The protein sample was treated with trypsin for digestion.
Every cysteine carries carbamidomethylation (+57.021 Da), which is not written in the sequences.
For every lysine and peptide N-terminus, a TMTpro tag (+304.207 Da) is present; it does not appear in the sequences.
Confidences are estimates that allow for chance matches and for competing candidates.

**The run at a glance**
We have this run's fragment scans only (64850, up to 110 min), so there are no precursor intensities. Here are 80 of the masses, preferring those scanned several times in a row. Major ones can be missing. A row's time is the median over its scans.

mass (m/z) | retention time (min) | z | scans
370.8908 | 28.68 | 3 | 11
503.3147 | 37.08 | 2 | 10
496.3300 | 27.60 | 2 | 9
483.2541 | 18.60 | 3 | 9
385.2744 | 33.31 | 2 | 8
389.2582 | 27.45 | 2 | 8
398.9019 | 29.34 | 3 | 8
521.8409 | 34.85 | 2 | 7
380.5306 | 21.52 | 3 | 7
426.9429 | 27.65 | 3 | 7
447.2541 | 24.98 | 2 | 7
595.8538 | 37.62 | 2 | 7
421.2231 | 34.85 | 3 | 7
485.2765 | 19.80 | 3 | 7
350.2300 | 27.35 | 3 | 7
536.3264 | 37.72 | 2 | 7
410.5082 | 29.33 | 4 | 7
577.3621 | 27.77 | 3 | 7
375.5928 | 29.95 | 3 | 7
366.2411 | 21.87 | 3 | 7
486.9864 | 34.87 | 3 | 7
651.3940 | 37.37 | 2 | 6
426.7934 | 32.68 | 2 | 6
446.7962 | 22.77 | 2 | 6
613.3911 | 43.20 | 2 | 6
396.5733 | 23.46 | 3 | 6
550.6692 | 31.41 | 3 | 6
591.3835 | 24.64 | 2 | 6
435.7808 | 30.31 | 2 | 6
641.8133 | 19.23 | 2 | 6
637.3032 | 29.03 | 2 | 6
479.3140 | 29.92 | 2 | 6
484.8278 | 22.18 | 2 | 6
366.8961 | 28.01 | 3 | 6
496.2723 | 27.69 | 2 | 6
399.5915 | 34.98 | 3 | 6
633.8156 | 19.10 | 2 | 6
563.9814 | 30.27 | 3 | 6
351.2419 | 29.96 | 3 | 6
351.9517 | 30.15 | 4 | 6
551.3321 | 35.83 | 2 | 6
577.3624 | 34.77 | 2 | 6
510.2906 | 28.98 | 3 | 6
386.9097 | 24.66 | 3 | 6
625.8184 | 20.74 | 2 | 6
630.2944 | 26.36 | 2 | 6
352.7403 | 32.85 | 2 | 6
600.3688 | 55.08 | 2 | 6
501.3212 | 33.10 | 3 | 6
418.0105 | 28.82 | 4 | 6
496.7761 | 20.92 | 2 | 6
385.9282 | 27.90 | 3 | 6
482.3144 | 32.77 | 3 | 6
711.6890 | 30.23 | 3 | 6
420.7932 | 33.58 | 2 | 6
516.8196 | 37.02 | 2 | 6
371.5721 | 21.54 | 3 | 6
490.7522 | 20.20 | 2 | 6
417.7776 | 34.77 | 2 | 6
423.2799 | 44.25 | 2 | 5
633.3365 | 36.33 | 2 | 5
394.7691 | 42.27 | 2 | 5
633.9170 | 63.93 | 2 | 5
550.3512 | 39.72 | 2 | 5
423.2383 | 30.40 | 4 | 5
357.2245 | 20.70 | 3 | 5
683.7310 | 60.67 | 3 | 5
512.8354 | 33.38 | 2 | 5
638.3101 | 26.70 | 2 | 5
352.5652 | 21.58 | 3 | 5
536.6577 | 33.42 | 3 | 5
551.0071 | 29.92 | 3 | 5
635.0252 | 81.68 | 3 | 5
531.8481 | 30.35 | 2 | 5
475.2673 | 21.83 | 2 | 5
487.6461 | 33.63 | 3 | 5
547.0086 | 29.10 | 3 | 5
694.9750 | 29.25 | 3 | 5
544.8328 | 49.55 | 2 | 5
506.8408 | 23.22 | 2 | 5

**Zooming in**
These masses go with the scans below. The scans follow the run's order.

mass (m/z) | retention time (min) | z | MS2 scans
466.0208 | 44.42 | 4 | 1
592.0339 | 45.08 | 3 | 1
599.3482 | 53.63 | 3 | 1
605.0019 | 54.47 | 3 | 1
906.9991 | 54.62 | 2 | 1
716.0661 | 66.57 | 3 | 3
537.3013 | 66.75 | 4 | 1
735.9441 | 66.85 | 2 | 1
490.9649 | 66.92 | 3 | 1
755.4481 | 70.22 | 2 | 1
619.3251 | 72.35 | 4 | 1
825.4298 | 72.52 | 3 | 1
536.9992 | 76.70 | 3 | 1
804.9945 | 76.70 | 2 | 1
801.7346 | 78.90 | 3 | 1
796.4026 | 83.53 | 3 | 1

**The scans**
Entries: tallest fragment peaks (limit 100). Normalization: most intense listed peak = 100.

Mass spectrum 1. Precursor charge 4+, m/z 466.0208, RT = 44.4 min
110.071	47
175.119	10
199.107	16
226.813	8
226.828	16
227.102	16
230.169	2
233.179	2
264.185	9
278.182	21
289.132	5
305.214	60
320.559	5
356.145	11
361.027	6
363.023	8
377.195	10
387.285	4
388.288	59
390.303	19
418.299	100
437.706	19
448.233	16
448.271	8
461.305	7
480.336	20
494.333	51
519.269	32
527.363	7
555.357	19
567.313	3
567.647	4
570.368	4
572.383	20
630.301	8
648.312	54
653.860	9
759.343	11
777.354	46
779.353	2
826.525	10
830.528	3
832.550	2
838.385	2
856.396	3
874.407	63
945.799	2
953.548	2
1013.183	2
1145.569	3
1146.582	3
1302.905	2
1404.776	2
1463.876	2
Best match: LHKPEEAAAMR
Probability correct: 0.99
Annotation: imm(H) = 110.071, y1 = 175.119, int. PE-CO = 199.107, int. PE = 227.102, b2²⁺ = 278.182, y2-NH3 = 289.132, whole tag = 305.214, int. PEE = 356.145, y3 = 377.195, a1 = 390.303, b1 = 418.299, y8²⁺ = 437.706, y4 = 448.233, b6³⁺ = 448.271, b3²⁺ = 494.333, y5 = 519.269, a2 = 527.363, b2 = 555.357, int. HK = 570.368, y6-H2O = 630.301, y6 = 648.312, y9²⁺ = 653.860, y7-H2O = 759.343, y7 = 777.354, y8-H2O = 856.396, y8 = 874.407

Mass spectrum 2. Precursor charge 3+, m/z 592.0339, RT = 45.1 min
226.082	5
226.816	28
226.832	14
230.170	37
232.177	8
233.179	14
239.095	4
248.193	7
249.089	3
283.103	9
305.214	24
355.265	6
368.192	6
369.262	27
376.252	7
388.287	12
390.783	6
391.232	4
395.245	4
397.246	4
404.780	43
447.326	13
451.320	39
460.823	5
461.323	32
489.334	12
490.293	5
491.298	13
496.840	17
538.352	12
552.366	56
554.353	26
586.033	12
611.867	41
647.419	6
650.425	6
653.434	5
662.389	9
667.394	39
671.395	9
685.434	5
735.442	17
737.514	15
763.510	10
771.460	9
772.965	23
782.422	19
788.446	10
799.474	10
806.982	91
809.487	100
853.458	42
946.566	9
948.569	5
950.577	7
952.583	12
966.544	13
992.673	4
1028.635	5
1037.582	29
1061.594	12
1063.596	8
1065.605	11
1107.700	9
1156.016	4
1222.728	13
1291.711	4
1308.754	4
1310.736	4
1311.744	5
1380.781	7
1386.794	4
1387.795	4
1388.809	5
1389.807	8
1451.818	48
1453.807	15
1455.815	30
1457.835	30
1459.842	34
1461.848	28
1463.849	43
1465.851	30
Best match: KAIADDTK
Probability correct: 0.99
Annotation: whole tag = 305.214, b1²⁺ = 369.262, b2²⁺ = 404.780, y1 = 451.320, b3²⁺ = 461.323, b4²⁺ = 496.840, y2 = 552.366, b5²⁺ = 554.353, precursor-H2O³⁺ = 586.033, b6²⁺ = 611.867, b7²⁺ = 662.389, y3 = 667.394, b1 = 737.514, y4 = 782.422, y5 = 853.458, y6 = 966.544, b4 = 992.673, y7 = 1037.582, b5 = 1107.700, b6 = 1222.728

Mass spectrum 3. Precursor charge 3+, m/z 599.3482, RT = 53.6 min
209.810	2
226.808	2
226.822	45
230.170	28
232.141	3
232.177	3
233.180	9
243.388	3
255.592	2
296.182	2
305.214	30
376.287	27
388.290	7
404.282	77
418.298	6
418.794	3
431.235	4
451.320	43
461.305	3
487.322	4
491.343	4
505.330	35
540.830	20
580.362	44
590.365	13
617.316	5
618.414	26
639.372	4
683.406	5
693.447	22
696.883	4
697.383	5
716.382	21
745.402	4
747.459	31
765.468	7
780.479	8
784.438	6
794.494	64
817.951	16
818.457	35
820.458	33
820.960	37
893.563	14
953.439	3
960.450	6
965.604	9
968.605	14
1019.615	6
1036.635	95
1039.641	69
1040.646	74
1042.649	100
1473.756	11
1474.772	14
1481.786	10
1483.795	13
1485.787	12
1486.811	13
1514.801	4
Best match: VKEDVWAQGR
Probability correct: 0.99
Annotation: y2 = 232.141, whole tag = 305.214, a1 = 376.287, b1 = 404.282, b2²⁺ = 418.794, y4 = 431.235, b4²⁺ = 540.830, b5²⁺ = 590.365, y5 = 617.316, b6²⁺ = 683.406, y9²⁺ = 696.883, y9²⁺ iso1 = 697.383, y6 = 716.382, y8 = 960.450

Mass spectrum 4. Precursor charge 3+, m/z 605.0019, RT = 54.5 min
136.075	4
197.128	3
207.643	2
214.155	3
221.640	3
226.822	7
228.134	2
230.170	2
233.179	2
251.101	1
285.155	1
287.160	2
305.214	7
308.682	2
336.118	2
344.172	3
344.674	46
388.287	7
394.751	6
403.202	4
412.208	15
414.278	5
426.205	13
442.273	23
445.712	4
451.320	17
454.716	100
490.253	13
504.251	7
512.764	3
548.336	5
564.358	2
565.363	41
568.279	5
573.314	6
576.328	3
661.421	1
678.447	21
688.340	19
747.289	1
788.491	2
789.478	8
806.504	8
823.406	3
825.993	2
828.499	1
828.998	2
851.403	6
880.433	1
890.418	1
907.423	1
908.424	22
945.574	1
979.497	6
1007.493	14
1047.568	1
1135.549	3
Best match: HMDYGVQINK
Probability correct: 0.99
Annotation: imm(Y) = 136.075, b1²⁺ = 221.640, int. VQ = 228.134, int. GVQ = 285.155, b2²⁺ = 287.160, whole tag = 305.214, int. DYG = 336.118, b3²⁺ = 344.674, a1 = 414.278, b4²⁺ = 426.205, b1 = 442.273, b5-H2O²⁺ = 445.712, y1 = 451.320, b5²⁺ = 454.716, b6²⁺ = 504.251, y2-NH3 = 548.336, y2 = 565.363, b7²⁺ = 568.279, b2 = 573.314, y3-NH3 = 661.421, y3 = 678.447, b3 = 688.340, y4-H2O = 788.491, y4-NH3 = 789.478, y4 = 806.504, a4 = 823.406, b4 = 851.403, a5 = 880.433, b5-H2O = 890.418, b5 = 908.424, y6-NH3 = 945.574, a6 = 979.497, b6 = 1007.493, b7 = 1135.549

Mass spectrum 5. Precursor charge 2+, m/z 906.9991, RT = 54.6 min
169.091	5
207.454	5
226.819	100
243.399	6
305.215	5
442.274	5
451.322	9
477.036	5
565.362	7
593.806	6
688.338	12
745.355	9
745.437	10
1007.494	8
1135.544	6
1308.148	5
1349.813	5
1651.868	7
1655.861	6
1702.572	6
The same neutral mass as scan 4, in a different charge state and at about the same time. The peaks in common include that scan's b1, b3, b6, b7, y1 and y2.
Best match: HMDYGVQINK
Probability correct: 0.99
Annotation: whole tag = 305.215, b1 = 442.274, y1 = 451.322, y2 = 565.362, b3 = 688.338, b6 = 1007.494, b7 = 1135.544

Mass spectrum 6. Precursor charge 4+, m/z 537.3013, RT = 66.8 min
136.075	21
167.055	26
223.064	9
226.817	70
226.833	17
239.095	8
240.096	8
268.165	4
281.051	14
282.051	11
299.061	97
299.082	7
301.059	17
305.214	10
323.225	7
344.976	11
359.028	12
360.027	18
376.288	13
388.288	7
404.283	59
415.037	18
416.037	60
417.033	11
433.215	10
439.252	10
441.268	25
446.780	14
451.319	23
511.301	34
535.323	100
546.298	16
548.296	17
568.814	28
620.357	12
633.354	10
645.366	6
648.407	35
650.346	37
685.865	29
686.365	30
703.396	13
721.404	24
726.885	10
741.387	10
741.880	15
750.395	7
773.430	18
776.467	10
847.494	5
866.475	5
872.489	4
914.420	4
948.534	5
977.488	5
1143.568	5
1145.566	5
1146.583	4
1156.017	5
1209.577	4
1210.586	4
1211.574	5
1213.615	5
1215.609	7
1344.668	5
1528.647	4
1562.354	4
Best match: VMLQAYDEGRLDK
Probability correct: 0.99
Annotation: imm(Y) = 136.075, whole tag = 305.214, a1 = 376.288, b1 = 404.283, y5²⁺ = 446.780, y1 = 451.319, y6²⁺ = 511.301, b2 = 535.323, y7²⁺ = 568.814, b3 = 648.407, y8²⁺ = 650.346, y9²⁺ = 685.865, y9²⁺ iso1 = 686.365, y10-NH3²⁺ = 741.387, b4 = 776.467, b5 = 847.494

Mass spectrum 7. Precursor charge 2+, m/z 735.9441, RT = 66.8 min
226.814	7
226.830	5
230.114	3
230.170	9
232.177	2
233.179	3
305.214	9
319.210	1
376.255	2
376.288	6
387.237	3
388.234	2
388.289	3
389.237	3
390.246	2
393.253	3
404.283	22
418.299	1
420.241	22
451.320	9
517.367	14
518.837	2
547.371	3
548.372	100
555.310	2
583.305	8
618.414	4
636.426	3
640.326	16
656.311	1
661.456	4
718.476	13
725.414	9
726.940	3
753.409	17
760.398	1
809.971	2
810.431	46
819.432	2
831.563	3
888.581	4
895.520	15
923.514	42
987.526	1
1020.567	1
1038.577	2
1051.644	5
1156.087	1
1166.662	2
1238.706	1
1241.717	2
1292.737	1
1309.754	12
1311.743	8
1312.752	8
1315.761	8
Best match: DYGIGIPK
Probability correct: 0.99
Annotation: whole tag = 305.214, b1 = 420.241, y1 = 451.320, y2 = 548.372, a2 = 555.310, b2 = 583.305, b3 = 640.326, y3 = 661.456, y4 = 718.476, a4 = 725.414, precursor-H2O²⁺ = 726.940, b4 = 753.409, b5 = 810.431, y5 = 831.563, y6 = 888.581, a6 = 895.520, b6 = 923.514, b7 = 1020.567, y7 = 1051.644

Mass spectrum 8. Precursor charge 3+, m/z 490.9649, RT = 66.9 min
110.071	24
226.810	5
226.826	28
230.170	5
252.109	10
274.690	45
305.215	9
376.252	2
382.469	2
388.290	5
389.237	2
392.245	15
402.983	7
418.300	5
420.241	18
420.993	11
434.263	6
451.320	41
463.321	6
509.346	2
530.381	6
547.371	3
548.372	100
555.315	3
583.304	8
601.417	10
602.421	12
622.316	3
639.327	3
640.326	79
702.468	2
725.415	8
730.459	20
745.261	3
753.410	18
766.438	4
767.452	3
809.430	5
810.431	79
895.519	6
Same neutral mass as scan 7, at another charge and at about the same time. The peaks in common include scan 7's b1, b2, b3, b4, b5, y1 and y2.
Best match: DYGIGIPK
Probability correct: 0.99
Annotation: y2²⁺ = 274.690, whole tag = 305.215, a1 = 392.245, b1 = 420.241, y1 = 451.320, y2 = 548.372, a2 = 555.315, b2 = 583.304, b3-H2O = 622.316, b3 = 640.326, a4 = 725.415, b4 = 753.410, b5 = 810.431

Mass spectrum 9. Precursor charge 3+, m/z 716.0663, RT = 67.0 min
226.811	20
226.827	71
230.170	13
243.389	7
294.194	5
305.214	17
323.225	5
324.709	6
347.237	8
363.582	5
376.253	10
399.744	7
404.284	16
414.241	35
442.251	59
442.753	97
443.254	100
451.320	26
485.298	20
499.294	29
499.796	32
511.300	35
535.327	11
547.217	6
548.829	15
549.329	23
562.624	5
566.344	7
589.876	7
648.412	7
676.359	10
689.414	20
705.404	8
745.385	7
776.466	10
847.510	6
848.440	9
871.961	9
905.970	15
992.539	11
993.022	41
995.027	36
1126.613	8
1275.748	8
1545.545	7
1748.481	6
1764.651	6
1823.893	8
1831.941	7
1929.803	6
Same neutral mass as scan 6, in a different charge state and at about the same time. Recurring here: that scan's b1, b2, b3, b4, b5, y1 and y6²⁺.
Best match: VMLQAYDEGRLDK
Probability correct: 0.99
Annotation: whole tag = 305.214, b1 = 404.284, y1 = 451.320, y6²⁺ = 511.300, b2 = 535.327, y2-NH3 = 549.329, y2 = 566.344, b3 = 648.412, b4 = 776.466, b5 = 847.510, b12²⁺ = 848.440, y12²⁺ = 871.961, b6-H2O = 992.539

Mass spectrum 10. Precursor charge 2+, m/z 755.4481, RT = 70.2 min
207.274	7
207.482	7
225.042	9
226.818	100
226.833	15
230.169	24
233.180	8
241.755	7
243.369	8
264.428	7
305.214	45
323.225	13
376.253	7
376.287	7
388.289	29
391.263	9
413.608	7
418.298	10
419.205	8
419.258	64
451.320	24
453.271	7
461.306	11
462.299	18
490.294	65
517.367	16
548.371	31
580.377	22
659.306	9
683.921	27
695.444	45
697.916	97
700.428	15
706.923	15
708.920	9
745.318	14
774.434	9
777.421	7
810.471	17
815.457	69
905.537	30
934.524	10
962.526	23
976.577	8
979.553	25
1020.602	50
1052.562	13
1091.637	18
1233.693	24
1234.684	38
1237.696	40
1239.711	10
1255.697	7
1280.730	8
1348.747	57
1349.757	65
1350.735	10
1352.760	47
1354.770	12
Best match: NAPLDFKP
Probability correct: 0.99
Annotation: whole tag = 305.214, a1 = 391.263, b1 = 419.258, y5-H2O²⁺ = 453.271, a2 = 462.299, b2 = 490.294, y2 = 548.371, y3 = 695.444, b7²⁺ = 697.916, b4 = 700.428, y4 = 810.471, b5 = 815.457, y5-H2O = 905.537, a6 = 934.524, b6 = 962.526, y6 = 1020.602, y7 = 1091.637

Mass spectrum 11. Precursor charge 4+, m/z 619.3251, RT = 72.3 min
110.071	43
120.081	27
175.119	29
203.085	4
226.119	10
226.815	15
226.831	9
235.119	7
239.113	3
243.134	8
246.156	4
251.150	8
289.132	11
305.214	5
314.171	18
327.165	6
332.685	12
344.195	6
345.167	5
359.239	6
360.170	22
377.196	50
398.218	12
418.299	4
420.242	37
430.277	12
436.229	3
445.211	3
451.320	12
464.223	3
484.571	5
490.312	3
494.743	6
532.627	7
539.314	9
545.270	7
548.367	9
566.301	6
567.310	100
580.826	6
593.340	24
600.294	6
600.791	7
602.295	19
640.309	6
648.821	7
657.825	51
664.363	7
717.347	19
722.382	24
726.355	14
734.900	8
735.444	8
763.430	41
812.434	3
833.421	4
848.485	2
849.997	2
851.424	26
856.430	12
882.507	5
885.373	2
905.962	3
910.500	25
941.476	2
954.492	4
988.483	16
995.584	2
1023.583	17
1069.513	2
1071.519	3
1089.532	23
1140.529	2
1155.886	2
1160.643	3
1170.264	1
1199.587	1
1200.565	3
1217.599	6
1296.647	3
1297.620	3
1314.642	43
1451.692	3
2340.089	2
Best match: DFPVFLHPQTHEEYALAR
Probability correct: 0.99
Annotation: imm(H) = 110.071, imm(F) = 120.081, y1 = 175.119, int. PQ = 226.119, int. HP = 235.119, int. TH = 239.113, y2 = 246.156, int. LH = 251.150, whole tag = 305.214, int. PQT = 327.165, int. FPV = 344.195, y3 = 359.239, int. FLH = 398.218, b1 = 420.242, y4 = 430.277, int. HPQT = 464.223, y12³⁺ = 484.571, y8²⁺ = 494.743, a2 = 539.314, y9²⁺ = 545.270, b2 = 567.310, b7²⁺ = 580.826, y5 = 593.340, y10-H2O²⁺ = 600.294, y10-NH3²⁺ = 600.791, y11-H2O²⁺ = 648.821, y11²⁺ = 657.825, b3 = 664.363, y12-H2O²⁺ = 717.347, y6 = 722.382, y12²⁺ = 726.355, b10-H2O²⁺ = 734.900, b4 = 763.430, b11²⁺ = 812.434, y7-H2O = 833.421, y7 = 851.424, y14²⁺ = 856.430, a5 = 882.507, y15²⁺ = 905.962, b5 = 910.500, b13²⁺ = 941.476, y16²⁺ = 954.492, y8 = 988.483, a6 = 995.584, b6 = 1023.583, y9-H2O = 1071.519, y9 = 1089.532, b7 = 1160.643, y10-H2O = 1199.587, y10-NH3 = 1200.565, y10 = 1217.599, y11-NH3 = 1297.620, y11 = 1314.642, y12 = 1451.692

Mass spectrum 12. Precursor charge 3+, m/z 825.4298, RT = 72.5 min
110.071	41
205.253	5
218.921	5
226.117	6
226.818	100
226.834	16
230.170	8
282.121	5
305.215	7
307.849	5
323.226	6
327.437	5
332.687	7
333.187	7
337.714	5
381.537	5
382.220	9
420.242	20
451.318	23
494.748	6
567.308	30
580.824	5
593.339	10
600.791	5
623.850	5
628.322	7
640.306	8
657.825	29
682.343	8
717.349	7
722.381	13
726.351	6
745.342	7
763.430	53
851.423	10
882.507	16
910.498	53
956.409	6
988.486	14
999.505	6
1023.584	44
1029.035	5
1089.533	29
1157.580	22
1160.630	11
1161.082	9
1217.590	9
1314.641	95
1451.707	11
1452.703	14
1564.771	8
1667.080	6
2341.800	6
The same neutral mass as scan 11, at another charge and at about the same time. The peaks in common include that scan's y8, y8²⁺, y9, y10, y11, y11²⁺, y12 and y12²⁺.
Best match: DFPVFLHPQTHEEYALAR
Probability correct: 0.99
Annotation: imm(H) = 110.071, int. PQ = 226.117, whole tag = 305.215, b1 = 420.242, y8²⁺ = 494.748, b2 = 567.308, b7²⁺ = 580.824, y5 = 593.339, y10-NH3²⁺ = 600.791, y11²⁺ = 657.825, y12-H2O²⁺ = 717.349, y6 = 722.381, y12²⁺ = 726.351, b4 = 763.430, y7 = 851.423, a5 = 882.507, b5 = 910.498, y8 = 988.486, b6 = 1023.584, y9 = 1089.533, b7 = 1160.630, y10 = 1217.590, y11 = 1314.641, y12 = 1451.707, y12 iso1 = 1452.703, y13 = 1564.771

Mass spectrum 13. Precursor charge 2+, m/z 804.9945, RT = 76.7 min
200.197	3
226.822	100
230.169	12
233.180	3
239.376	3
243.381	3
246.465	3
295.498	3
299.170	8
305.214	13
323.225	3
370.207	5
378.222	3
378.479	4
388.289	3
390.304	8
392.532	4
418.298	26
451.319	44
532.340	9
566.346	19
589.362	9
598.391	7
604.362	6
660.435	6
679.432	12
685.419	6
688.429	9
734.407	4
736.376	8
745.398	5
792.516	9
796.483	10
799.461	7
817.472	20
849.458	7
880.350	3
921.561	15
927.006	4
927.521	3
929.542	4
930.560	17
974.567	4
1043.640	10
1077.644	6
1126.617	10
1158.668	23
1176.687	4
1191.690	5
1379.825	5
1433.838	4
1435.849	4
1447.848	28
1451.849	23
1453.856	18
Best match: LNGVELLDK
Probability correct: 0.99
Annotation: whole tag = 305.214, a1 = 390.304, b1 = 418.298, y1 = 451.319, b2 = 532.340, y2 = 566.346, b3 = 589.362, a4 = 660.435, y3 = 679.432, b4 = 688.429, y4 = 792.516, precursor-NH3²⁺ = 796.483, b5-H2O = 799.461, b5 = 817.472, y5 = 921.561, b6 = 930.560, b7 = 1043.640, y7 = 1077.644, b8 = 1158.668, y8 = 1191.690

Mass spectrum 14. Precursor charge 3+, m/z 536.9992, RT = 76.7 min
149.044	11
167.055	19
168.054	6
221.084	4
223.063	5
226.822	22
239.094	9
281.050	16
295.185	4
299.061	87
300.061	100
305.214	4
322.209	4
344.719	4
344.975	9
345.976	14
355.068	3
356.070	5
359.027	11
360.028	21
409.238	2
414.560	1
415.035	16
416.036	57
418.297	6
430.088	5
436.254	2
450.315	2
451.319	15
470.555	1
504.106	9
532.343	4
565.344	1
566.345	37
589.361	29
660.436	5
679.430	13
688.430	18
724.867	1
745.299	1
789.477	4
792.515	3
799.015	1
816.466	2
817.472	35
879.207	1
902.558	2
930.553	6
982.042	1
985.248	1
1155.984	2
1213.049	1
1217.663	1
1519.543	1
The same neutral mass as scan 13, in a different charge state and at about the same time. Recurring here: that scan's b3, b4, b5, b6, y1, y2, y3 and y4.
Best match: LNGVELLDK
Probability correct: 0.99
Annotation: whole tag = 305.214, b1 = 418.297, y1 = 451.319, b2 = 532.343, y2 = 566.345, b3 = 589.361, a4 = 660.436, y3 = 679.430, b4 = 688.430, a5 = 789.477, y4 = 792.515, b5 = 817.472, a6 = 902.558, b6 = 930.553

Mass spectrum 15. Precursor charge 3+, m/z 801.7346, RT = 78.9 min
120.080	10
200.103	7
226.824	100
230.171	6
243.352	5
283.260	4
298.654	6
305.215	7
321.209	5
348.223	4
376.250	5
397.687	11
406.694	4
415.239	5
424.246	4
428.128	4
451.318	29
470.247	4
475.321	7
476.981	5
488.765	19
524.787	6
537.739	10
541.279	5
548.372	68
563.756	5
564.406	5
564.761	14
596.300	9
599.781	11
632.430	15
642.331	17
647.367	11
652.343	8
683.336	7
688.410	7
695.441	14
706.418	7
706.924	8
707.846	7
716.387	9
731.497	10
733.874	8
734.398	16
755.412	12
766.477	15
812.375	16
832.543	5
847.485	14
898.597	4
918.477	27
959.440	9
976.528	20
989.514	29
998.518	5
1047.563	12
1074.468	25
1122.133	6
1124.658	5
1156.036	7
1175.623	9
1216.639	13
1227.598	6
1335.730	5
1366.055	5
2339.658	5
Best match: SGM(+15.99)SEFDINIAYLTATGHR
Probability correct: 0.65
Runners-up: SGM(+15.99)SEFDINLAYLTATGHR (0.35)
Annotation for the first candidate: imm(F) = 120.080, whole tag = 305.215, y4 = 470.247, y5 = 541.279, b3 = 596.300, y6 = 642.331, b4 = 683.336, y7 = 755.412, b5 = 812.375, y8 = 918.477, b6 = 959.440, y9 = 989.514, b7 = 1074.468, y11 = 1216.639
Probably co-isolated: AVGDSLEAQQYGIAFPK [z=3] - y1 = 451.318, b2 = 475.321, y2 = 548.372, b4 = 647.367, y3 = 695.441, b5 = 734.398, y4 = 766.477, b6 = 847.485, b7 = 976.528, b8 = 1047.563, b9 = 1175.623

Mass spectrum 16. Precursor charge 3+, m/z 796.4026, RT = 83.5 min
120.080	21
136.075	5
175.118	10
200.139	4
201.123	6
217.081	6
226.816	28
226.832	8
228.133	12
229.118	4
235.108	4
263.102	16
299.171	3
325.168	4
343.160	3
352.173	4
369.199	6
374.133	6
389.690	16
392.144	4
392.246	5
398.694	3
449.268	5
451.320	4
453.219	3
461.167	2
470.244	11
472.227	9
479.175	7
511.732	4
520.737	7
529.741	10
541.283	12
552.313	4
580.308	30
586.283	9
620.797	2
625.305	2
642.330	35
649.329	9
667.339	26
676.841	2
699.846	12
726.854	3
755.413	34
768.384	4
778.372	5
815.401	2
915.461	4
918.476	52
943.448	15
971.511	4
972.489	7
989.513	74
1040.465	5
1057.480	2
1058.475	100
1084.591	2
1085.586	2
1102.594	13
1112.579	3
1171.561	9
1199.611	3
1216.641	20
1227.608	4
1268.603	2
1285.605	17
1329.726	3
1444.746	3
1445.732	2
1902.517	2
Best match: SGMSEFDINIAYLTATGHR
Probability correct: 0.65
Runners-up: SGMSEFDINLAYLTATGHR (0.35)
Annotation for the first candidate: imm(F) = 120.080, imm(Y) = 136.075, y1 = 175.118, int. IN-CO = 200.139, int. DI-CO = 201.123, int. SE = 217.081, int. IN = 228.133, int. DI = 229.118, int. AY = 235.108, int. FD = 263.102, int. NIA = 299.171, int. DIN = 343.160, y3-NH3 = 352.173, y3 = 369.199, int. EFD-H2O = 374.133, int. EFD = 392.144, b1 = 392.246, b2 = 449.268, y4-NH3 = 453.219, y4 = 470.244, int. SEFD = 479.175, y5 = 541.283, a3 = 552.313, b3 = 580.308, y6-NH3 = 625.305, y6 = 642.330, b4-H2O = 649.329, b4 = 667.339, y7 = 755.413, b5-H2O = 778.372, y8 = 918.476, b6 = 943.448, y9-H2O = 971.511, y9-NH3 = 972.489, y9 = 989.513, b7-H2O = 1040.465, b7 = 1058.475, y10-H2O = 1084.591, y10-H2O iso1 = 1085.586, y10 = 1102.594, b8 = 1171.561, y11-NH3 = 1199.611, y11 = 1216.641, b9 = 1285.605, y12 = 1329.726, y13 = 1444.746

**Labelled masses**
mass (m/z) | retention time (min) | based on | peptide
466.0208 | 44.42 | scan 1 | LHKPEEAAAMR
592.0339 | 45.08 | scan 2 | KAIADDTK
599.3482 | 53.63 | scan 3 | VKEDVWAQGR
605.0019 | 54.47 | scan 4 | HMDYGVQINK
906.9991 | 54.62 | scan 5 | HMDYGVQINK
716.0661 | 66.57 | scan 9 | VMLQAYDEGRLDK
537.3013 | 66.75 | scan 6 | VMLQAYDEGRLDK
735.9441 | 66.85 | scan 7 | DYGIGIPK
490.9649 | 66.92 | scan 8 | DYGIGIPK
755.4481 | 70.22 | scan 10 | NAPLDFKP
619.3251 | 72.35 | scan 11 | DFPVFLHPQTHEEYALAR
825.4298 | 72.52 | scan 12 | DFPVFLHPQTHEEYALAR
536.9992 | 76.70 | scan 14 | LNGVELLDK
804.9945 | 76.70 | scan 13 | LNGVELLDK
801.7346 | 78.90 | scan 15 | SGM(+15.99)SEFDINIAYLTATGHR (I or L uncertain)
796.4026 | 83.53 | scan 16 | SGMSEFDINIAYLTATGHR (I or L uncertain)